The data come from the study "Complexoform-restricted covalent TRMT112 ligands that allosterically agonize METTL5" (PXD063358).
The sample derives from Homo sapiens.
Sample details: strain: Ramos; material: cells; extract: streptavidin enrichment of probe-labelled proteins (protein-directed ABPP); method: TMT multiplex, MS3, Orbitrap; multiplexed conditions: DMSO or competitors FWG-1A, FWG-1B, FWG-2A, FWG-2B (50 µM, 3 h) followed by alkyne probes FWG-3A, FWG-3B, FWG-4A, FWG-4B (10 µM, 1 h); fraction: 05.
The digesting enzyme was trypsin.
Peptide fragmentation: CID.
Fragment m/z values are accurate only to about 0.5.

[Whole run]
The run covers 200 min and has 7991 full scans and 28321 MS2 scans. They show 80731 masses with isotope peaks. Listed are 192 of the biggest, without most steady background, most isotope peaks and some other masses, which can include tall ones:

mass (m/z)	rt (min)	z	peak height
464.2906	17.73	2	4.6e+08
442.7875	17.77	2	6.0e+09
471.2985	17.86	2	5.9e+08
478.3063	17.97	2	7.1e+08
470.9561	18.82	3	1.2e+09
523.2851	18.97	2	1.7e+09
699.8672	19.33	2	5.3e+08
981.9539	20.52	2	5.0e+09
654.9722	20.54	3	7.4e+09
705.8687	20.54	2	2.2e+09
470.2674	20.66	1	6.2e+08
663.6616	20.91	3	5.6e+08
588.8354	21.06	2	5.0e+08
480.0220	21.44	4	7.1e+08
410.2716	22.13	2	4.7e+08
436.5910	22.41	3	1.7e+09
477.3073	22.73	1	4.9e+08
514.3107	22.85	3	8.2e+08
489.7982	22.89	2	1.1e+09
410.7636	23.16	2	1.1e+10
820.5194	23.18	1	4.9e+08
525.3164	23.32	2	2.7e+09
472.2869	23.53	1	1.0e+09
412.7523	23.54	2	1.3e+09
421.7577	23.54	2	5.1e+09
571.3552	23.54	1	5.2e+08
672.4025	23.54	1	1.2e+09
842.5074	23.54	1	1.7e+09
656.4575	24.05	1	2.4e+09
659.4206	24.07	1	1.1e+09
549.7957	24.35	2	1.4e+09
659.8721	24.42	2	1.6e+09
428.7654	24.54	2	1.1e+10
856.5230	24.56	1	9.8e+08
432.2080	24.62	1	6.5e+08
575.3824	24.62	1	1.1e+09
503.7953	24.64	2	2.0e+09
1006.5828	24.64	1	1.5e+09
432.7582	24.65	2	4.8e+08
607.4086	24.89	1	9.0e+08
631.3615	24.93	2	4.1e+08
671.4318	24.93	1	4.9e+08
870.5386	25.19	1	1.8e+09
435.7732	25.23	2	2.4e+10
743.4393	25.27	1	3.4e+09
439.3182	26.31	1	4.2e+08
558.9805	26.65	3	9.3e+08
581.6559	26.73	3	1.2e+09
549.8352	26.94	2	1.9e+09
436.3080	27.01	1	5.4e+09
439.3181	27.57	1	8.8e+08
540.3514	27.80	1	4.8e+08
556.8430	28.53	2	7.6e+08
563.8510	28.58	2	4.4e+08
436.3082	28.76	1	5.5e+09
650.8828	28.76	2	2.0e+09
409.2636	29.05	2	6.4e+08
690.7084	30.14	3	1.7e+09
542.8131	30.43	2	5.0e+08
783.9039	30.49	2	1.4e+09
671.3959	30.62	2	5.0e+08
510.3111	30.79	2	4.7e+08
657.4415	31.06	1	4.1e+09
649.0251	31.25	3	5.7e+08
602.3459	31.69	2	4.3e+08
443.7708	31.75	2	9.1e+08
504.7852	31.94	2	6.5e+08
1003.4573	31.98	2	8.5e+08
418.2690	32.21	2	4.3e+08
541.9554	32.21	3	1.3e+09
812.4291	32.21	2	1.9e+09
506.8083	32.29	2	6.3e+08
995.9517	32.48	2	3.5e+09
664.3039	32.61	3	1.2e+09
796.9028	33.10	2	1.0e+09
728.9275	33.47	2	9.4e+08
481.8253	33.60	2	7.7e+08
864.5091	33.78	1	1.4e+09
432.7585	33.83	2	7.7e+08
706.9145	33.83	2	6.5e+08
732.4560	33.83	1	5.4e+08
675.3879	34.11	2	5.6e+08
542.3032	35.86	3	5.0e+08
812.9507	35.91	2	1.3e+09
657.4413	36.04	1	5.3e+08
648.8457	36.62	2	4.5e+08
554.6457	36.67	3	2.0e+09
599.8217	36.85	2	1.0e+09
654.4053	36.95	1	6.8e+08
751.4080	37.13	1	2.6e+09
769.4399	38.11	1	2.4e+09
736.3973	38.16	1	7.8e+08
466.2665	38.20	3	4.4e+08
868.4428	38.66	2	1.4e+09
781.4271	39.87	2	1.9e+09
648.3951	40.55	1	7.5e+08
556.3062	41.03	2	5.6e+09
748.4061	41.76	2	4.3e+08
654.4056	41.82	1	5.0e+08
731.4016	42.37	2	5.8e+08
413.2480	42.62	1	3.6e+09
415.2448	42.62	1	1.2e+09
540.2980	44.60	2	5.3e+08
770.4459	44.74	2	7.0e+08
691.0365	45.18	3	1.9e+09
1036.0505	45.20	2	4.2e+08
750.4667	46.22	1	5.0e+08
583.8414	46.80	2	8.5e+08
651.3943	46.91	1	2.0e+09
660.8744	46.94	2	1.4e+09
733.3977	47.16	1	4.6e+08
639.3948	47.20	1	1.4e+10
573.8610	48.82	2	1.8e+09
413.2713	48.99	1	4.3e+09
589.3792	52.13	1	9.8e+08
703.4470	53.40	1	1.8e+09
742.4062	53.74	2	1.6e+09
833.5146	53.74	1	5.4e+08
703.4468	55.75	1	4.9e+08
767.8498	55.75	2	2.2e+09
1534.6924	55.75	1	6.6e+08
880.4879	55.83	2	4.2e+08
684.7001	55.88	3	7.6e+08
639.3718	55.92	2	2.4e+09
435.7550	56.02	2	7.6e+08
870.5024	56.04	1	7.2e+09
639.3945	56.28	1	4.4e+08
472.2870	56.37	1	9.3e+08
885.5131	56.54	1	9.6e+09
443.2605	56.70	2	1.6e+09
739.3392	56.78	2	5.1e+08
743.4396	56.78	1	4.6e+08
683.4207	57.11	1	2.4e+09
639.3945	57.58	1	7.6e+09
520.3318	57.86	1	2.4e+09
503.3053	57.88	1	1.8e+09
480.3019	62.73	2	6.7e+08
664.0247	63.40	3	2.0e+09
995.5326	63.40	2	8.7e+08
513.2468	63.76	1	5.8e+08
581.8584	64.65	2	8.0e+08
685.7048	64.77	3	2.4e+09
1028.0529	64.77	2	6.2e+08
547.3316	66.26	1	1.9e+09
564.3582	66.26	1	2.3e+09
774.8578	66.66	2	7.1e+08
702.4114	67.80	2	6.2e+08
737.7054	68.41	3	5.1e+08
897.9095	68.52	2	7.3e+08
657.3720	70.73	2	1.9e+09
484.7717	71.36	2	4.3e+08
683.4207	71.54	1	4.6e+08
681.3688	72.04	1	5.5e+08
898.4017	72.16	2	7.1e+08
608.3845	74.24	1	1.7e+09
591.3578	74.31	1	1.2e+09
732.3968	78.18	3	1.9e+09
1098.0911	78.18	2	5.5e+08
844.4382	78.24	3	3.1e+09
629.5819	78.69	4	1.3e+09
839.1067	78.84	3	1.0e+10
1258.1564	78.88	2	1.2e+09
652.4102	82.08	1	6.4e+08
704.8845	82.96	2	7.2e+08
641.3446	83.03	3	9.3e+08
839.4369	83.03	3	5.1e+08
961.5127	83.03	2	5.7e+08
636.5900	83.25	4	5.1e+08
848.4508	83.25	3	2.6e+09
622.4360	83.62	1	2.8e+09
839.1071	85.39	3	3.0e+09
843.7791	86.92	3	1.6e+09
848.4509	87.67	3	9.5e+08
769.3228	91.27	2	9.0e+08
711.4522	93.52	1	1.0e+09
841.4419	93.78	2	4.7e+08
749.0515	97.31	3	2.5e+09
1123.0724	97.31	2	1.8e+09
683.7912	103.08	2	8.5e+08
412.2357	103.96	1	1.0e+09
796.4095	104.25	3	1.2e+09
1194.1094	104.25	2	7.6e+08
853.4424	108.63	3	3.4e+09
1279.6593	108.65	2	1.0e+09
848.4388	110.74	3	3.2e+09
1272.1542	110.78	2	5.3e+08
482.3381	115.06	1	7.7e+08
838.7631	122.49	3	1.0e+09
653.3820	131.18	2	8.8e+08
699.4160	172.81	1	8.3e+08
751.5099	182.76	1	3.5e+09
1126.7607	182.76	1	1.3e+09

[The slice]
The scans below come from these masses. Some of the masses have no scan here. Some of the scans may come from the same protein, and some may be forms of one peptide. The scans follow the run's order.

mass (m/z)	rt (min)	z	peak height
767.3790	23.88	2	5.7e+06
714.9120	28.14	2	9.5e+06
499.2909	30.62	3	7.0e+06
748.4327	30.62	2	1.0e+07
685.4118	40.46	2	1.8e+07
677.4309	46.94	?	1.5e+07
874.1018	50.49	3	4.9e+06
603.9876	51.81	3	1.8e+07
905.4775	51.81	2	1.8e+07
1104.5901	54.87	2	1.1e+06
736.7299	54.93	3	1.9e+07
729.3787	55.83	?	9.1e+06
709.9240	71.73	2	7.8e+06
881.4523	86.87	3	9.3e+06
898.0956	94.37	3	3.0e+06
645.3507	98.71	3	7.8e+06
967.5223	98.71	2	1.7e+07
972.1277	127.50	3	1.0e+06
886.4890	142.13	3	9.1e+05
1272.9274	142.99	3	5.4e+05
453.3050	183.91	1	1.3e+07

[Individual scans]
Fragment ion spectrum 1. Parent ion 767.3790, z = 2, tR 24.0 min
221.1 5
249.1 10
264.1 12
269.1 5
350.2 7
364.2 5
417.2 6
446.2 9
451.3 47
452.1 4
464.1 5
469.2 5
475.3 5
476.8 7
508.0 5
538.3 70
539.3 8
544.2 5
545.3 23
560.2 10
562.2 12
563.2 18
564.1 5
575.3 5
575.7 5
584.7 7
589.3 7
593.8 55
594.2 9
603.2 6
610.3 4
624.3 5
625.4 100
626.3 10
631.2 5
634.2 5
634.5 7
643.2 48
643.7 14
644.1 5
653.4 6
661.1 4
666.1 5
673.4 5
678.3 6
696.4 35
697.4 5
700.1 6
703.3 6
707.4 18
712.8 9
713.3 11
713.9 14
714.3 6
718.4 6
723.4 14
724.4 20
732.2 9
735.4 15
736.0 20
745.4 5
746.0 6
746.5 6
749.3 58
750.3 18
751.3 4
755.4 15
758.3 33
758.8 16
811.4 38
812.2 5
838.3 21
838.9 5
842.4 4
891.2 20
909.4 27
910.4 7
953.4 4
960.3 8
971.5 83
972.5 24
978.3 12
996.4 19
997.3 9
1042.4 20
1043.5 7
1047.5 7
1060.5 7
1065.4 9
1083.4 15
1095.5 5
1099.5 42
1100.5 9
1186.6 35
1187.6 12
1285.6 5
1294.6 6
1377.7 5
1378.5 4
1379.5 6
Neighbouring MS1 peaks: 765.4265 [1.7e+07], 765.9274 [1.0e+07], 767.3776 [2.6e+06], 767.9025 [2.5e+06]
Peak annotations: 451.3: y1; 538.3: y2; 625.4: y3; 696.4: y4; 811.4: y5; 971.5: y6; 1042.4: y7; 1099.5: y8; 1186.6: y9; 593.8: y9^2+; 1285.6: y10; 643.2: y10^2+; 249.1: b2; 563.2: b6; 723.4: b7; 838.3: b8; 909.4: b9; 996.4: b10; 1083.4: b11; 953.4: y6-H2O; 417.2: b4-H2O; 545.3: b6-H2O; 978.3: b10-H2O; 1065.4: b11-H2O; 221.1: a2; 758.3: precursor-H2O^2+; 452.1: y1 M+1; 539.3: y2 M+1; 564.1: b6 M+1; 626.3: y3 M+1; 697.4: y4 M+1; 812.2: y5 M+1; 910.4: b9 M+1; 972.5: y6 M+1; 997.3: b10 M+1; 1043.5: y7 M+1; 1100.5: y8 M+1; 1187.6: y9 M+1
Best candidate: TFVSGAC[Carbamidomethyl]DASSK[TMTpro] - secure, 99%

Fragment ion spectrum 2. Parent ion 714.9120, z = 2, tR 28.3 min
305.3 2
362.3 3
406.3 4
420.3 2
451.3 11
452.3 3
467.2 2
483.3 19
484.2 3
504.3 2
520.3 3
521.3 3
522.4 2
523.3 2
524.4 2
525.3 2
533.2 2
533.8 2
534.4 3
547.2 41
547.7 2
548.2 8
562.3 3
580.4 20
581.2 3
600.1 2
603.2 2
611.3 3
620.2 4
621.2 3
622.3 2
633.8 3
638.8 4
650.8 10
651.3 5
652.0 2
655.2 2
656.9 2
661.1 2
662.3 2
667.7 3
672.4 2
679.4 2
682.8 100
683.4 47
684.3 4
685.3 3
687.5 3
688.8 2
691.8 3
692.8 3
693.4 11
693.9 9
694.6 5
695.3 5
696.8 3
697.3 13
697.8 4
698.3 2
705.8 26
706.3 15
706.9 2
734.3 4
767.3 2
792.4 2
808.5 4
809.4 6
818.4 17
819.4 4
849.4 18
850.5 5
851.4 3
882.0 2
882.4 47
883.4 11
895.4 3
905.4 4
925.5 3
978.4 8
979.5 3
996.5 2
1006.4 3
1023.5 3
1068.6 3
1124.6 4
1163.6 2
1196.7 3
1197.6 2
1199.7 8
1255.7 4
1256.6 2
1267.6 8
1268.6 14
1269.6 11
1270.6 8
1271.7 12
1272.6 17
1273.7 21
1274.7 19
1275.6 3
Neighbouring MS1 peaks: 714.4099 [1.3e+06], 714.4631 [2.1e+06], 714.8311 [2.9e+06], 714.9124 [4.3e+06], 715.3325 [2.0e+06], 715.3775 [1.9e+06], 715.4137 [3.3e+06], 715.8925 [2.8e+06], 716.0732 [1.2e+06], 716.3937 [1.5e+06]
Peak annotations: 451.3: y1; 580.4: y2; 695.3: y3; 808.5: y4; 1023.5: y6; 406.3: b1; 534.4: b2; 734.3: b4; 849.4: b5; 978.4: b6; 562.3: y2-H2O; 705.8: precursor-H2O^2+; 452.3: y1 M+1; 850.5: b5 M+1; 979.5: b6 M+1
Best candidate: [TMTpro]-TQSLDEK[TMTpro] - probable, 90%

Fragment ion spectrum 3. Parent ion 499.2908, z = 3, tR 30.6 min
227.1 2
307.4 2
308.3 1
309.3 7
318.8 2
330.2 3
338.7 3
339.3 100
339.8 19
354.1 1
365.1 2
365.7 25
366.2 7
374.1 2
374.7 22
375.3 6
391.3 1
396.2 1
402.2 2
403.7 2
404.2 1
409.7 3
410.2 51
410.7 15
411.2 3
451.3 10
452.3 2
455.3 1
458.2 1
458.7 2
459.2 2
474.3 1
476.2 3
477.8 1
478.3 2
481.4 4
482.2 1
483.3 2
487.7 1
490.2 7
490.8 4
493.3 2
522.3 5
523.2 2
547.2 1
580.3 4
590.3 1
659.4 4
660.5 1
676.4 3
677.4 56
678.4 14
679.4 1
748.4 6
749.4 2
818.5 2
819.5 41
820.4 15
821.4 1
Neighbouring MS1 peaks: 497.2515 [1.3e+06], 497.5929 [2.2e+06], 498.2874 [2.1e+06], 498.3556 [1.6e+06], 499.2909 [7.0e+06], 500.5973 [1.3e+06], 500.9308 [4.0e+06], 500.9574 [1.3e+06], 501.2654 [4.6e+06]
Peak annotations: 451.3: y1; 580.3: y2; 677.4: y3; 339.3: b4^2+; 365.7: b5-H2O^2+ or y4-H2O^2+; 374.7: y4^2+ or b5^2+; 410.2: y5^2+ or b6^2+; 819.5: y5 or b6; 452.3: y1 M+1; 678.4: y3 M+1
Best candidate: [TMTpro]-DVASAAPEK[TMTpro] - secure, 99%

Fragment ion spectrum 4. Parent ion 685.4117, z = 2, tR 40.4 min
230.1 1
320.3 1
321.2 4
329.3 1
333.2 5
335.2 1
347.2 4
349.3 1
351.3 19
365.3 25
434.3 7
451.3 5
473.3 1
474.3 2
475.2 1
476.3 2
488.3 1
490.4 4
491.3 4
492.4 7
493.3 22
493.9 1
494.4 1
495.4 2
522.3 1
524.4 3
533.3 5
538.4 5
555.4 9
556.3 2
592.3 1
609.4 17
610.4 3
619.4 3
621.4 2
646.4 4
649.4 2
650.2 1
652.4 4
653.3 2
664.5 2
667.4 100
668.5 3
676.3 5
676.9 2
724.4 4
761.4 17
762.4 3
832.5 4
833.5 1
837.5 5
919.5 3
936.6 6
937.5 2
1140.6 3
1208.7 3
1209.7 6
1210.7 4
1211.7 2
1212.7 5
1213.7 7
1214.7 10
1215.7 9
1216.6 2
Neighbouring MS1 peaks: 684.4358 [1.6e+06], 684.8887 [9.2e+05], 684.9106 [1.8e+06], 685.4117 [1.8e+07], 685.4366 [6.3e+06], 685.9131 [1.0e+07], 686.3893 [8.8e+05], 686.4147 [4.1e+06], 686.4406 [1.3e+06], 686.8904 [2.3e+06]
Peak annotations: 451.3: y1; 538.4: y2; 609.4: y3; 724.4: y4; 837.5: y5; 936.6: y6; 533.3: b2; 646.4: b3; 761.4: b4; 832.5: b5; 919.5: b6; 610.4: y3 M+1; 762.4: b4 M+1; 833.5: b5 M+1; 937.5: y6 M+1
Best candidate: [TMTpro]-EVLDASK[TMTpro] - secure, 99%

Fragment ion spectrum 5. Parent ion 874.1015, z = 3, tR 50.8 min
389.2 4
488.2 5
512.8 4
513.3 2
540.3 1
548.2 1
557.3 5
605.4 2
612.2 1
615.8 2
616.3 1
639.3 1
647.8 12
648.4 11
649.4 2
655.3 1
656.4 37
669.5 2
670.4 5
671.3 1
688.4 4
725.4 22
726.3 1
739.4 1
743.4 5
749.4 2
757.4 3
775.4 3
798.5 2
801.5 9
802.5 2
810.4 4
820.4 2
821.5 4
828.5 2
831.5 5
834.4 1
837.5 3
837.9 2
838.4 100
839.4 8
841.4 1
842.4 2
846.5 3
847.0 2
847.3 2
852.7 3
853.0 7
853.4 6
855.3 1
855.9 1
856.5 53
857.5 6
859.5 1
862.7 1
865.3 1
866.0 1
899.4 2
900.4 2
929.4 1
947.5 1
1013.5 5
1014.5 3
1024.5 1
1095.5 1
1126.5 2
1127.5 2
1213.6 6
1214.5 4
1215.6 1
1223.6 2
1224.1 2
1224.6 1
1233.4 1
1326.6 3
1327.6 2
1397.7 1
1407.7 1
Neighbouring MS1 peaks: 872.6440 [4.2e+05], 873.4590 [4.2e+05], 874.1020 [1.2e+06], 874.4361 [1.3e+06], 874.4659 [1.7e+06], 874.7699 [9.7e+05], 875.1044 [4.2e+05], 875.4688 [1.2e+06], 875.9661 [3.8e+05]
Peak annotations: 669.5: y5; 1013.5: y8; 1126.5: y9; 1213.6: y10; 1326.6: y11; 648.4: b4; 647.8: b10^2+; 649.4: b4 M+1; 1014.5: y8 M+1; 1214.5: y10 M+1; 1327.6: y11 M+1
Best candidate: [TMTpro]-GNTATQM[Oxidation]AQALSLNTEEDIHR - probable, 90%

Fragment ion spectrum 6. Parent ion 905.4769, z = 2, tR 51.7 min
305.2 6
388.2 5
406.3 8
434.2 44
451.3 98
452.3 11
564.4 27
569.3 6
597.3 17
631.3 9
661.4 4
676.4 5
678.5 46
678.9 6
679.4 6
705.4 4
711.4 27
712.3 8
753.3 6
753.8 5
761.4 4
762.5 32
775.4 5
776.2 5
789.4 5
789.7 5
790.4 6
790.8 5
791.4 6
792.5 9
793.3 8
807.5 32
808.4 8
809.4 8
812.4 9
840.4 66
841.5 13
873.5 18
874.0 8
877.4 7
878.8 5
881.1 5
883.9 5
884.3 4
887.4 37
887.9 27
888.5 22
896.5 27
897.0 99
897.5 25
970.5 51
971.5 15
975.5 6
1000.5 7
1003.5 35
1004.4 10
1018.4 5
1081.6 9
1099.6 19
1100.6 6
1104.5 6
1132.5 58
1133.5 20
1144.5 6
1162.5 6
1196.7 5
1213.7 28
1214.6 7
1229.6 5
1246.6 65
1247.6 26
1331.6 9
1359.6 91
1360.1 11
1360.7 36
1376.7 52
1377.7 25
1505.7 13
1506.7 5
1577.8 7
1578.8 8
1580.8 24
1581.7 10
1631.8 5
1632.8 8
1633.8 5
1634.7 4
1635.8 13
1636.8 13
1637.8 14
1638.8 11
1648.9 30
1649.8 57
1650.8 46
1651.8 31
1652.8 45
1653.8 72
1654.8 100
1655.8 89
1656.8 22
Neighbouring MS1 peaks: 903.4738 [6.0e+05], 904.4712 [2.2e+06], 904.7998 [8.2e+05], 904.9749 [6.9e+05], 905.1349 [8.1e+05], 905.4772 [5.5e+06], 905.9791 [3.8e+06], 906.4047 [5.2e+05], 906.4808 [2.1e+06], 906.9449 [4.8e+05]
Peak annotations: 451.3: y1; 564.4: y2; 678.5: y3; 807.5: y4; 970.5: y5; 1099.6: y6; 1213.7: y7; 1376.7: y8; 434.2: b1; 597.3: b2; 711.4: b3; 840.4: b4; 1003.5: b5; 1132.5: b6; 1246.6: b7; 1359.6: b8; 661.4: y3-NH3; 1081.6: y6-H2O; 1196.7: y7-NH3; 1229.6: b7-NH3; 406.3: a1; 569.3: a2; 812.4: a4; 975.5: a5; 1104.5: a6; 1331.6: a8; 897.0: precursor-H2O^2+; 452.3: y1 M+1; 712.3: b3 M+1; 808.4: y4 M+1; 841.5: b4 M+1; 971.5: y5 M+1; 1004.4: b5 M+1; 1100.6: y6 M+1; 1133.5: b6 M+1; 1214.6: y7 M+1; 1247.6: b7 M+1; 1377.7: y8 M+1
Best candidate: [TMTpro]-EYNEYENIK[TMTpro] - secure, 99%

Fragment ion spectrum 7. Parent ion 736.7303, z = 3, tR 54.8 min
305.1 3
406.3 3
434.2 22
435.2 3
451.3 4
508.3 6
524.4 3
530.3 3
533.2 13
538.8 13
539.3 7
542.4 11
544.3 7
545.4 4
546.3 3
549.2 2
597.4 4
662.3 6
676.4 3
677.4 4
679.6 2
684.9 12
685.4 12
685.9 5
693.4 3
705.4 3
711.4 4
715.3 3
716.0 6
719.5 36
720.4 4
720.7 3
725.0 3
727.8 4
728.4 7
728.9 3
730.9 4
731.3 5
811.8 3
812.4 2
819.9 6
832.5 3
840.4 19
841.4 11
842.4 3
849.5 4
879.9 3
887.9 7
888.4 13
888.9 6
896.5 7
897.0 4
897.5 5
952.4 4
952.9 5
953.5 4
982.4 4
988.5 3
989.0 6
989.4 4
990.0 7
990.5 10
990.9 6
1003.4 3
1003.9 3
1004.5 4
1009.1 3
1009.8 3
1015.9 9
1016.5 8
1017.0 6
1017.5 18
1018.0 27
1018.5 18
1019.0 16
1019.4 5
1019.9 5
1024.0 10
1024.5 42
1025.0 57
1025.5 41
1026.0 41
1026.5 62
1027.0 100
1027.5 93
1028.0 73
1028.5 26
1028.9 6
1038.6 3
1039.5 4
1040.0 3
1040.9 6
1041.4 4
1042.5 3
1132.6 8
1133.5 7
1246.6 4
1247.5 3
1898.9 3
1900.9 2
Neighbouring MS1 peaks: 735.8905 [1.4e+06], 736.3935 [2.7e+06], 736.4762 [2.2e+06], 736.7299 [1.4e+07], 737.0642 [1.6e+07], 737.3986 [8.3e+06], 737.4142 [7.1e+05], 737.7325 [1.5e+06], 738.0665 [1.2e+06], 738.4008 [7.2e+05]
Against scan 6, this peptide measures about 398.23 Da heavier. Shared peaks include that scan's b1, b2, b3, b4, b5, b6 and b7. Moved by the same mass: scan 6's y1 to 849.5 (y4 here).
Peak annotations: 849.5: y4; 538.8: y6^2+; 684.9: y8^2+; 888.4: y11^2+; 434.2: b1; 597.4: b2; 711.4: b3; 840.4: b4; 1003.4: b5; 1132.6: b6; 1246.6: b7; 896.5: b9^2+; 1018.0: b11^2+; 832.5: y4-NH3; 693.4: b3-H2O; 406.3: a1; 435.2: b1 M+1; 841.4: b4 M+1; 1133.5: b6 M+1; 1247.5: b7 M+1
Best candidate: [TMTpro]-EYNEYENIK[TMTpro]LER - probable, 90%

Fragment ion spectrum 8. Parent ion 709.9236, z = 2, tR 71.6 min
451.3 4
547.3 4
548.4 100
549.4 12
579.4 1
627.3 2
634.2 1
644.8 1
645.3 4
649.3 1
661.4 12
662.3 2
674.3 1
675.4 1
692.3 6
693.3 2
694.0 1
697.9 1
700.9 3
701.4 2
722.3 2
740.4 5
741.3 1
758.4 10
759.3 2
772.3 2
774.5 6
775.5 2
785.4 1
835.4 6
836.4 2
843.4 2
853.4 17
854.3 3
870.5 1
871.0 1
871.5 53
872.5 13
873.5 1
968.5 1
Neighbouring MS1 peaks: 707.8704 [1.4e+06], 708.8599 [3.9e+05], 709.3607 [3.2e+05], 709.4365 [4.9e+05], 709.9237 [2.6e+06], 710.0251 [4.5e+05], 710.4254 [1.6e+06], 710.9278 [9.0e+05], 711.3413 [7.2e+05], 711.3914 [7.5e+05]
Peak annotations: 451.3: y1; 548.4: y2; 661.4: y3; 774.5: y4; 645.3: b6; 758.4: b7; 871.5: b8; 740.4: b7-H2O; 853.4: b8-H2O; 700.9: precursor-H2O^2+; 549.4: y2 M+1; 662.3: y3 M+1; 741.3: b7-H2O M+1; 759.3: b7 M+1; 775.5: y4 M+1; 854.3: b8-H2O M+1; 872.5: b8 M+1
Best candidate: STEVEVLLPK[TMTpro] - secure, 99%

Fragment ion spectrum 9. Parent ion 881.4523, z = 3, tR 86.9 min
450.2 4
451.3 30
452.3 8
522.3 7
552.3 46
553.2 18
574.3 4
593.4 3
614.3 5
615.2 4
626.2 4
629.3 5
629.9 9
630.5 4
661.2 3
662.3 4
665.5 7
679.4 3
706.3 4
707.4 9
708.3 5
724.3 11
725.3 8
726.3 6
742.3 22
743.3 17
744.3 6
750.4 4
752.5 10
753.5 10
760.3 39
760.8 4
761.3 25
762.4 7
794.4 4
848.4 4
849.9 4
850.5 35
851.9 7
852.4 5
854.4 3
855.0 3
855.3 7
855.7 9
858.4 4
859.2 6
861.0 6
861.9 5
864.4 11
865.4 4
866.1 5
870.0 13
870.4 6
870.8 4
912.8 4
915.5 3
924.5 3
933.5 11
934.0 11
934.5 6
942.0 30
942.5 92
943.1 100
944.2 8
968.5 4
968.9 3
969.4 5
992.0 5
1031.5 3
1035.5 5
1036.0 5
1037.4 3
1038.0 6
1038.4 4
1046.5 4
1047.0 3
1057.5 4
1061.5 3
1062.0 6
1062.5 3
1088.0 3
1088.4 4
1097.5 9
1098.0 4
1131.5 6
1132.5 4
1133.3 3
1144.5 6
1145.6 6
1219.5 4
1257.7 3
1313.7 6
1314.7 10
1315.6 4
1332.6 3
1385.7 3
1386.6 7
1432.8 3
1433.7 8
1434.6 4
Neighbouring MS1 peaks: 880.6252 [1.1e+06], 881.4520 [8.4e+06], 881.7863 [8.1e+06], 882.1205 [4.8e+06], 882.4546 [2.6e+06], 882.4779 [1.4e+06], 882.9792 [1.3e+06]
Peak annotations: 451.3: y1; 552.3: y2; 665.5: y3; 752.5: y4; 915.5: y5; 1257.7: y8; 942.5: y15^2+; 574.3: b5; 661.2: b6; 760.3: b7; 1057.5: b10; 1385.7: b14; 864.4: b17^2+; 742.3: b7-H2O; 933.5: y15-NH3^2+ or y15-H2O^2+; 452.3: y1 M+1; 553.2: y2 M+1
Best candidate: STQEQSVPAESAAVLNDYSLTK[TMTpro] - secure, 99%

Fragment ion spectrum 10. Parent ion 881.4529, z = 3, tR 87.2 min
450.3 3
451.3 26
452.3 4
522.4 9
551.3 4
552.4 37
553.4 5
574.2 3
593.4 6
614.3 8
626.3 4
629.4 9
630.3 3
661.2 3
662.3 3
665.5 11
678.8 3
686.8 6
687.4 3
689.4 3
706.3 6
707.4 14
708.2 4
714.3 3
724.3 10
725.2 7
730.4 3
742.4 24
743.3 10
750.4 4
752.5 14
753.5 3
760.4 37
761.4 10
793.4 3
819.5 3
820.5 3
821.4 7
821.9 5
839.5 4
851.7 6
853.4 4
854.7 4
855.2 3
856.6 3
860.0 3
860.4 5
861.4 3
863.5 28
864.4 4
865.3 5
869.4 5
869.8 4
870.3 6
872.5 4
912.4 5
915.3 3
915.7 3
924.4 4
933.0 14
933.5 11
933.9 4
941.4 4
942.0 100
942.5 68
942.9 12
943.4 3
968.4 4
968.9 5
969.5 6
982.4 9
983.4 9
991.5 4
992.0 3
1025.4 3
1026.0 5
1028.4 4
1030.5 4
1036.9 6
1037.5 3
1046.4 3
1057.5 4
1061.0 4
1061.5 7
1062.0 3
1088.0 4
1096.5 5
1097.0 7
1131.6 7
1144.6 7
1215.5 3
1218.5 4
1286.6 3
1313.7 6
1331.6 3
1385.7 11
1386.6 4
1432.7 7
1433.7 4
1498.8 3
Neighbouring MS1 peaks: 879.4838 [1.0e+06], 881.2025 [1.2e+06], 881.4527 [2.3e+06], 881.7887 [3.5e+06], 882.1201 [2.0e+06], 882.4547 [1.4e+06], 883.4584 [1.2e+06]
Same precursor as scan 9 and at about the same time. The peaks in common include that scan's b6, b7, b10, b14, y1, y2, y3 and y4.
Peak annotations: 451.3: y1; 552.4: y2; 665.5: y3; 752.5: y4; 1030.5: y6; 629.4: y8^2+; 793.4: y12^2+; 942.0: y15^2+; 574.2: b5; 661.2: b6; 760.4: b7; 1057.5: b10; 1215.5: b12; 1286.6: b13; 1385.7: b14; 933.0: y15-H2O^2+; 742.4: b7-H2O; 452.3: y1 M+1; 553.4: y2 M+1; 743.3: b7-H2O M+1; 753.5: y4 M+1; 761.4: b7 M+1; 1386.6: b14 M+1
Best candidate: STQEQSVPAESAAVLNDYSLTK[TMTpro] - secure, 99%

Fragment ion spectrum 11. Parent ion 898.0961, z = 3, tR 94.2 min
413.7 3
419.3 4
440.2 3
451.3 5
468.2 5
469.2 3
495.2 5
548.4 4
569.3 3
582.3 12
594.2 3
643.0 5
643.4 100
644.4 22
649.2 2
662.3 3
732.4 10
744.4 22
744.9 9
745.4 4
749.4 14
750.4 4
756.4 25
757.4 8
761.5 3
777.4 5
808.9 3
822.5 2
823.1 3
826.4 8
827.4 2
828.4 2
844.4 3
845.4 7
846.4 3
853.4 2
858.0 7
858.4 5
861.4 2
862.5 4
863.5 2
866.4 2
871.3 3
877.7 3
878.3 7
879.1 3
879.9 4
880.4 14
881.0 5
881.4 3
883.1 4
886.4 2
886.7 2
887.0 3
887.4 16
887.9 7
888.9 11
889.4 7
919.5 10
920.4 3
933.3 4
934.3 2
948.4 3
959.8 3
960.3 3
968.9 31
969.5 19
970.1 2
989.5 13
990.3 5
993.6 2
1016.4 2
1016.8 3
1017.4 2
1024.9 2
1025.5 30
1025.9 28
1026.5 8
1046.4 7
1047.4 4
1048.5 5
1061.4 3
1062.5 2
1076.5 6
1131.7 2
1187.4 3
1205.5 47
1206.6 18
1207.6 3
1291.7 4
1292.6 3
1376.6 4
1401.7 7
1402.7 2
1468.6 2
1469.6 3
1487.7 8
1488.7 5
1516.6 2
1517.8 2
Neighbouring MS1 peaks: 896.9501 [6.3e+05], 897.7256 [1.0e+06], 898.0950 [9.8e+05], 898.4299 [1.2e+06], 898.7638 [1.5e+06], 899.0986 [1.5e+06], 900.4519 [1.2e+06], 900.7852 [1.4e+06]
Peak annotations: 643.4: y5; 756.4: y6; 919.5: y7; 1048.5: y8; 1291.7: y10; 1487.7: y12; 744.4: y12^2+; 808.9: y13^2+; 468.2: b1; 582.3: b2; 826.4: b4; 989.5: b5; 1076.5: b6; 1205.5: b7; 1401.7: b9; 1516.6: b10; 887.4: b12^2+; 968.9: b13^2+; 1025.5: b14^2+; 662.3: b3-NH3; 644.4: y5 M+1; 757.4: y6 M+1; 827.4: b4 M+1; 920.4: y7 M+1; 990.3: b5 M+1; 1206.6: b7 M+1; 1292.6: y10 M+1; 1402.7: b9 M+1; 1488.7: y12 M+1; 1517.8: b10 M+1
Best candidate: [TMTpro]-YNPM[Oxidation]YSEPVDQEYLPEELR - secure, 99%

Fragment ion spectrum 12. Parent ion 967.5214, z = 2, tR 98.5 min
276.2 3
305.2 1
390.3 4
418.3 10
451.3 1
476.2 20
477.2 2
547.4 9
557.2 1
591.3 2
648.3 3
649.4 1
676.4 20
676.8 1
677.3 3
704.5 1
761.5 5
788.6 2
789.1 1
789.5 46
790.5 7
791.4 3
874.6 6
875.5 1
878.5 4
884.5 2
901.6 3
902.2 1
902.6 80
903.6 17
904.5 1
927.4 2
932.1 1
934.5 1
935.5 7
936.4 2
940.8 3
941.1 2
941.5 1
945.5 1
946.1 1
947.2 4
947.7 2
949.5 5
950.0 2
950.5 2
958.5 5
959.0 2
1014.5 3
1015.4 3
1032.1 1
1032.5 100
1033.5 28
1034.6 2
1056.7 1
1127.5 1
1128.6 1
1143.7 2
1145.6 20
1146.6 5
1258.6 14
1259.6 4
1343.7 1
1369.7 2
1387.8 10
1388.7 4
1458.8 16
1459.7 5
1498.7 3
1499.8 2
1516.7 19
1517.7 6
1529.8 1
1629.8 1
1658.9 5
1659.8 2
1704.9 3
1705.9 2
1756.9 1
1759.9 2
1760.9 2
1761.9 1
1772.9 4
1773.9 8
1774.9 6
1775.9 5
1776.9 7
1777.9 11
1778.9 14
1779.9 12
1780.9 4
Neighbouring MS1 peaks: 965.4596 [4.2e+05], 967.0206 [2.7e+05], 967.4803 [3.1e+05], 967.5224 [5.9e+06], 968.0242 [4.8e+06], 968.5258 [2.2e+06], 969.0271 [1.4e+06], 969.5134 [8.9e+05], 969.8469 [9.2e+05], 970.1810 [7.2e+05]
Peak annotations: 276.2: y2; 476.2: y4; 591.3: y5; 878.5: y8; 935.5: y9; 1032.5: y10; 1145.6: y11; 1258.6: y12; 1387.8: y13; 1516.7: y14; 418.3: b1; 547.4: b2; 676.4: b3; 789.5: b4; 902.6: b5; 1056.7: b7; 1143.7: b8; 1458.8: b11; 1529.8: b12; 1658.9: b13; 1759.9: b14; 1014.5: y10-H2O; 1498.7: y14-H2O; 390.3: a1; 648.3: a3; 761.5: a4; 874.6: a5; 958.5: precursor-H2O^2+; 477.2: y4 M+1; 790.5: b4 M+1; 903.6: b5 M+1; 936.4: y9 M+1; 1033.5: y10 M+1; 1146.6: y11 M+1; 1259.6: y12 M+1; 1388.7: y13 M+1; 1459.7: b11 M+1; 1517.7: y14 M+1; 1659.8: b13 M+1; 1760.9: b14 M+1
Best candidate: [TMTpro]-IEELLPGSSIDAETR - secure, 99%

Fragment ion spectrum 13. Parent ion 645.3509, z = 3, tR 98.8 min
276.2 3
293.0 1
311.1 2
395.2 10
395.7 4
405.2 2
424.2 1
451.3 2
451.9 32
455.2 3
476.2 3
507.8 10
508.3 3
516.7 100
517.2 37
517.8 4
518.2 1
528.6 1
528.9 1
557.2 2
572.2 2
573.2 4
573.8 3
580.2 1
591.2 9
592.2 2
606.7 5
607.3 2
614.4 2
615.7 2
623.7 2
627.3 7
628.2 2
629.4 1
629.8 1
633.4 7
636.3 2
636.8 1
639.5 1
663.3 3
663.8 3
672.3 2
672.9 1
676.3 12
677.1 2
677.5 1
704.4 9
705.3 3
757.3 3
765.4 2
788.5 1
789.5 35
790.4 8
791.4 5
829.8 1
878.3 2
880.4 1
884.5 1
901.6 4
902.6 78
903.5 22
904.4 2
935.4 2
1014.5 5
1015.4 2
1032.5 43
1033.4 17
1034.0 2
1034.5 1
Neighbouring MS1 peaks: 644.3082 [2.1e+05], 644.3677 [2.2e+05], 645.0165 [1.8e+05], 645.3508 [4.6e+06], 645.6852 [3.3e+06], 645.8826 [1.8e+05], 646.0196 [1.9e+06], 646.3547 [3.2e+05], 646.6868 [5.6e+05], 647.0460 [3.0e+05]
The same neutral mass as scan 12, in a different charge state and at about the same time. Shared peaks include that scan's b3, b4, b5, y2, y4, y5 and y10.
Peak annotations: 276.2: y2; 476.2: y4; 591.2: y5; 704.4: y6; 1032.5: y10; 516.7: y10^2+; 676.3: b3; 789.5: b4; 395.2: b4^2+; 902.6: b5; 451.9: b5^2+; 1014.5: y10-H2O; 507.8: y10-H2O^2+; 592.2: y5 M+1; 677.1: b3 M+1; 705.3: y6 M+1; 790.4: b4 M+1; 903.5: b5 M+1; 1015.4: y10-H2O M+1; 1033.4: y10 M+1
Best candidate: [TMTpro]-IEELLPGSSIDAETR - secure, 99%

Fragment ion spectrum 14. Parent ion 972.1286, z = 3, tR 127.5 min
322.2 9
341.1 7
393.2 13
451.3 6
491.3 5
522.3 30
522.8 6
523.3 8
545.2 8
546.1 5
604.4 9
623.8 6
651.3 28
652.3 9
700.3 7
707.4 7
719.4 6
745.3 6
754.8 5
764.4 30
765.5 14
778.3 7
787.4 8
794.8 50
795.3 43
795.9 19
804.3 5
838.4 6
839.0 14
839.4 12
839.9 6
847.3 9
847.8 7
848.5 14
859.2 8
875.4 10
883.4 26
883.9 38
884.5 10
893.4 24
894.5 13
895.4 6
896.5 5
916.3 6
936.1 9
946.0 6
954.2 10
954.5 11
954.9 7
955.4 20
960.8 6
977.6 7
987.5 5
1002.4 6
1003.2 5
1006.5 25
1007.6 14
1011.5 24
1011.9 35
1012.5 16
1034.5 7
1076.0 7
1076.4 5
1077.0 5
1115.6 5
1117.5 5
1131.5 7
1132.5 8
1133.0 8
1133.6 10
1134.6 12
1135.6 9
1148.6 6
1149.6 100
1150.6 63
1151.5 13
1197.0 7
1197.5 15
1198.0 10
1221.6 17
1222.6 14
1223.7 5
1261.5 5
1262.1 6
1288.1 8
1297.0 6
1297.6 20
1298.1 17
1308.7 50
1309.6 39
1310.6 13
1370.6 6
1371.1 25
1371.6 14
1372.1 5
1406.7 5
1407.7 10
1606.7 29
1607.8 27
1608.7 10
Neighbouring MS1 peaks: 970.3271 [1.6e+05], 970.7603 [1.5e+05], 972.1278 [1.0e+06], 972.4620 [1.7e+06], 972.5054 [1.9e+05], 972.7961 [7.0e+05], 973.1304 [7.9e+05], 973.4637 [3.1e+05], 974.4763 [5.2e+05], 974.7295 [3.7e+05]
Peak annotations: 322.2: y2; 393.2: y3; 522.3: y4; 651.3: y5; 764.4: y6; 893.4: y7; 1006.5: y8; 1134.6: y9; 1221.6: y10; 1308.7: y11; 1407.7: y12; 883.4: y15^2+; 491.3: b1; 604.4: b2; 719.4: b3; 848.5: b4; 977.6: b5; 1034.5: b6; 1149.6: b7; 1406.7: b9; 1606.7: b11; 847.3: b12^2+; 955.4: b14^2+; 1011.9: b15^2+; 1076.0: b16^2+; 1197.5: b18^2+; 1261.5: b19^2+; 1297.6: b20^2+; 1371.1: b21^2+; 875.4: y7-H2O; 1131.5: b7-H2O; 794.8: b11-H2O^2+; 838.4: b12-H2O^2+; 946.0: b14-H2O^2+; 1002.4: b15-H2O^2+; 1288.1: b20-H2O^2+; 652.3: y5 M+1; 765.5: y6 M+1; 894.5: y7 M+1; 1007.6: y8 M+1; 1135.6: y9 M+1; 1150.6: b7 M+1; 1222.6: y10 M+1; 1309.6: y11 M+1; 1607.8: b11 M+1
Best candidate: [TMTpro]-WIDEEGDPC[Carbamidomethyl]TVSSQLELEEAFR - secure, 99%

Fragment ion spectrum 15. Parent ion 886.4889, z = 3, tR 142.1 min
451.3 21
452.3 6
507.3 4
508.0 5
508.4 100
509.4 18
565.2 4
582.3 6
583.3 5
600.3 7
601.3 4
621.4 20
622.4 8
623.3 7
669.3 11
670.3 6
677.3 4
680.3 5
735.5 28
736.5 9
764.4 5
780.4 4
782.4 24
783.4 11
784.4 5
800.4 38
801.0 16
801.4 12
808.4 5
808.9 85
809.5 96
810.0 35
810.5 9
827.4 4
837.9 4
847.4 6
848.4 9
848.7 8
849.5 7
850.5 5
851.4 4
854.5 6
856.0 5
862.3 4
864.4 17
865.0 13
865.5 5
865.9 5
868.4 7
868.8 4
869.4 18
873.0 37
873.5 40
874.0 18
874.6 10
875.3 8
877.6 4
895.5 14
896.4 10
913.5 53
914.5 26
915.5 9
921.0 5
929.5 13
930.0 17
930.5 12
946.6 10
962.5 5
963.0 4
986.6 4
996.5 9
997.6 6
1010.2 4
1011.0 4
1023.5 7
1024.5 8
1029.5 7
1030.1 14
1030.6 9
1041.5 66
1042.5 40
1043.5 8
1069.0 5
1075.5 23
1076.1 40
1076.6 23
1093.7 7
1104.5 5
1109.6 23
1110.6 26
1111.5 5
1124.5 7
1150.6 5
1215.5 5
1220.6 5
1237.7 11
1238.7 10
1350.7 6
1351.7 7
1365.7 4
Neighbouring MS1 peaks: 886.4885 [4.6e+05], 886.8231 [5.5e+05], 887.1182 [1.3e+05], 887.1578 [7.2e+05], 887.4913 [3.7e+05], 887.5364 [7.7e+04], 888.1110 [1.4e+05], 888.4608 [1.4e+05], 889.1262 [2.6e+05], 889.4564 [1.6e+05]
Peak annotations: 451.3: y1; 508.4: y2; 621.4: y3; 735.5: y4; 848.7: y5; 809.5: y12^2+; 873.5: y13^2+; 930.0: y14^2+; 1030.1: y16^2+; 600.3: b5; 800.4: b7; 913.5: b8; 1041.5: b9; 1365.7: b12; 856.0: b15^2+; 1076.1: b19^2+; 669.3: b6-H2O; 782.4: b7-H2O; 895.5: b8-H2O; 1024.5: b9-NH3; 452.3: y1 M+1; 509.4: y2 M+1; 622.4: y3 M+1; 736.5: y4 M+1; 783.4: b7-H2O M+1; 896.4: b8-H2O M+1; 914.5: b8 M+1; 1042.5: b9 M+1
Best candidate: EVEEISLLQPQVEESVLNLGK[TMTpro] - secure, 99%

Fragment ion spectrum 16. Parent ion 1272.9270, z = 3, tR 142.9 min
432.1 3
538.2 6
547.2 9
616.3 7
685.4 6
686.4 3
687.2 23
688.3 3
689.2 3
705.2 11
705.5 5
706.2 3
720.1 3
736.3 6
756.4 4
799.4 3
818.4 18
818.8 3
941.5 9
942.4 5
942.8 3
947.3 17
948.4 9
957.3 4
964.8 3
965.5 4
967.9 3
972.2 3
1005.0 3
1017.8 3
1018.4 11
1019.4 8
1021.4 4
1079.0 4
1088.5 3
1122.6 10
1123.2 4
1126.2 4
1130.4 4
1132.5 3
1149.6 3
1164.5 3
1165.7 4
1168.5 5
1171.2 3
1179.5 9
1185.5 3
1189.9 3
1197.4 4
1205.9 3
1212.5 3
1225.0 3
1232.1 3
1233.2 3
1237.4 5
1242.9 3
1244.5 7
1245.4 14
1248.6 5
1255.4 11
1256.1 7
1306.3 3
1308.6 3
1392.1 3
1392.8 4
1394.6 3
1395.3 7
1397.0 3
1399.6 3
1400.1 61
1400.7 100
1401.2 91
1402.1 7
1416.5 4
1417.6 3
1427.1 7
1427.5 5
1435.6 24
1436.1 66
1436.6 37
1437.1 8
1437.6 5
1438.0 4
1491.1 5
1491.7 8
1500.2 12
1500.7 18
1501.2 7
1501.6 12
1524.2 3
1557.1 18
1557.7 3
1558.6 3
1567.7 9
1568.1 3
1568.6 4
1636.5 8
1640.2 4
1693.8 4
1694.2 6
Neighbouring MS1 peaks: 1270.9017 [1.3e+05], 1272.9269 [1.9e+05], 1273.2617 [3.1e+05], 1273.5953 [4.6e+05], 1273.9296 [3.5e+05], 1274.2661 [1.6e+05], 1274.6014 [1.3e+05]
Peak annotations: 685.4: y3; 756.4: y4; 941.5: y6; 1088.5: y7; 1179.5: y19^2+; 1400.7: y23^2+; 1436.1: y24^2+; 1500.2: y25^2+; 1557.1: y26^2+; 432.1: b3; 547.2: b4; 705.2: b6; 818.4: b7; 947.3: b8; 1018.4: b9; 1640.2: b30^2+; 687.2: b6-H2O; 1491.7: y25-NH3^2+ or y25-H2O^2+; 686.4: y3 M+1; 688.3: b6-H2O M+1; 942.4: y6 M+1; 948.4: b8 M+1; 1019.4: b9 M+1
Best candidate: [Acetyl]-M[Oxidation]ELDSALEAPSQEDSNLSEELSHSAFGQAFSK[TMTpro] - secure, 99%

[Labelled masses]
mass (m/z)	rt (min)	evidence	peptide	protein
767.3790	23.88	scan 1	TFVSGAC[Carbamidomethyl]DASSK[TMTpro]	GNB4
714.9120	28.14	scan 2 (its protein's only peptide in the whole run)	[TMTpro]-TQSLDEK[TMTpro]	PRR11 (rests on one peptide)
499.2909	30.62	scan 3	[TMTpro]-DVASAAPEK[TMTpro]	POLDIP2
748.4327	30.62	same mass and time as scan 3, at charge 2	[TMTpro]-DVASAAPEK[TMTpro]	POLDIP2
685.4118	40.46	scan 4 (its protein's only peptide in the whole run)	[TMTpro]-EVLDASK[TMTpro]	STAT2 (rests on one peptide)
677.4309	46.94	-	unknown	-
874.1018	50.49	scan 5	[TMTpro]-GNTATQM[Oxidation]AQALSLNTEEDIHR	SERPINB9
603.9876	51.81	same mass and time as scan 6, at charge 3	[TMTpro]-EYNEYENIK[TMTpro]	IKZF3
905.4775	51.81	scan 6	[TMTpro]-EYNEYENIK[TMTpro]	IKZF3
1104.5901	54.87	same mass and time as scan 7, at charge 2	[TMTpro]-EYNEYENIK[TMTpro]LER	IKZF3
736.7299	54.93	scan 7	[TMTpro]-EYNEYENIK[TMTpro]LER	IKZF3
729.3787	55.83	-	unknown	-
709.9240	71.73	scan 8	STEVEVLLPK[TMTpro]	SERPINB9
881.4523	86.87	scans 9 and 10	STQEQSVPAESAAVLNDYSLTK[TMTpro]	IKZF3
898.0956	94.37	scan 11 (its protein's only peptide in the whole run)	[TMTpro]-YNPM[Oxidation]YSEPVDQEYLPEELR	WRNIP1 (rests on one peptide)
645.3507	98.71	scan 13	[TMTpro]-IEELLPGSSIDAETR	SERPINB9
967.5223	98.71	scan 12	[TMTpro]-IEELLPGSSIDAETR	SERPINB9
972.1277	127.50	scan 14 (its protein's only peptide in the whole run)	[TMTpro]-WIDEEGDPC[Carbamidomethyl]TVSSQLELEEAFR	PRKCI (rests on one peptide)
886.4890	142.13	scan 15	EVEEISLLQPQVEESVLNLGK[TMTpro]	NOP56
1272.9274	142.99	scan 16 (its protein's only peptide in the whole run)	[Acetyl]-M[Oxidation]ELDSALEAPSQEDSNLSEELSHSAFGQAFSK[TMTpro]	TTI2 (rests on one peptide)
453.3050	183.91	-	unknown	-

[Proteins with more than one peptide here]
- Scans 5, 8, 12 and 13: 3 peptides of Serpin B9 (SERPINB9, P50453). These scans cover residues 48-68, 144-158 and 262-271 of its 376 residues.
- Scans 6, 7, 9 and 10: 3 peptides of Zinc finger protein Aiolos (IKZF3, Q9UKT9). These scans cover residues 12-33 and 92-103 of its 509 residues.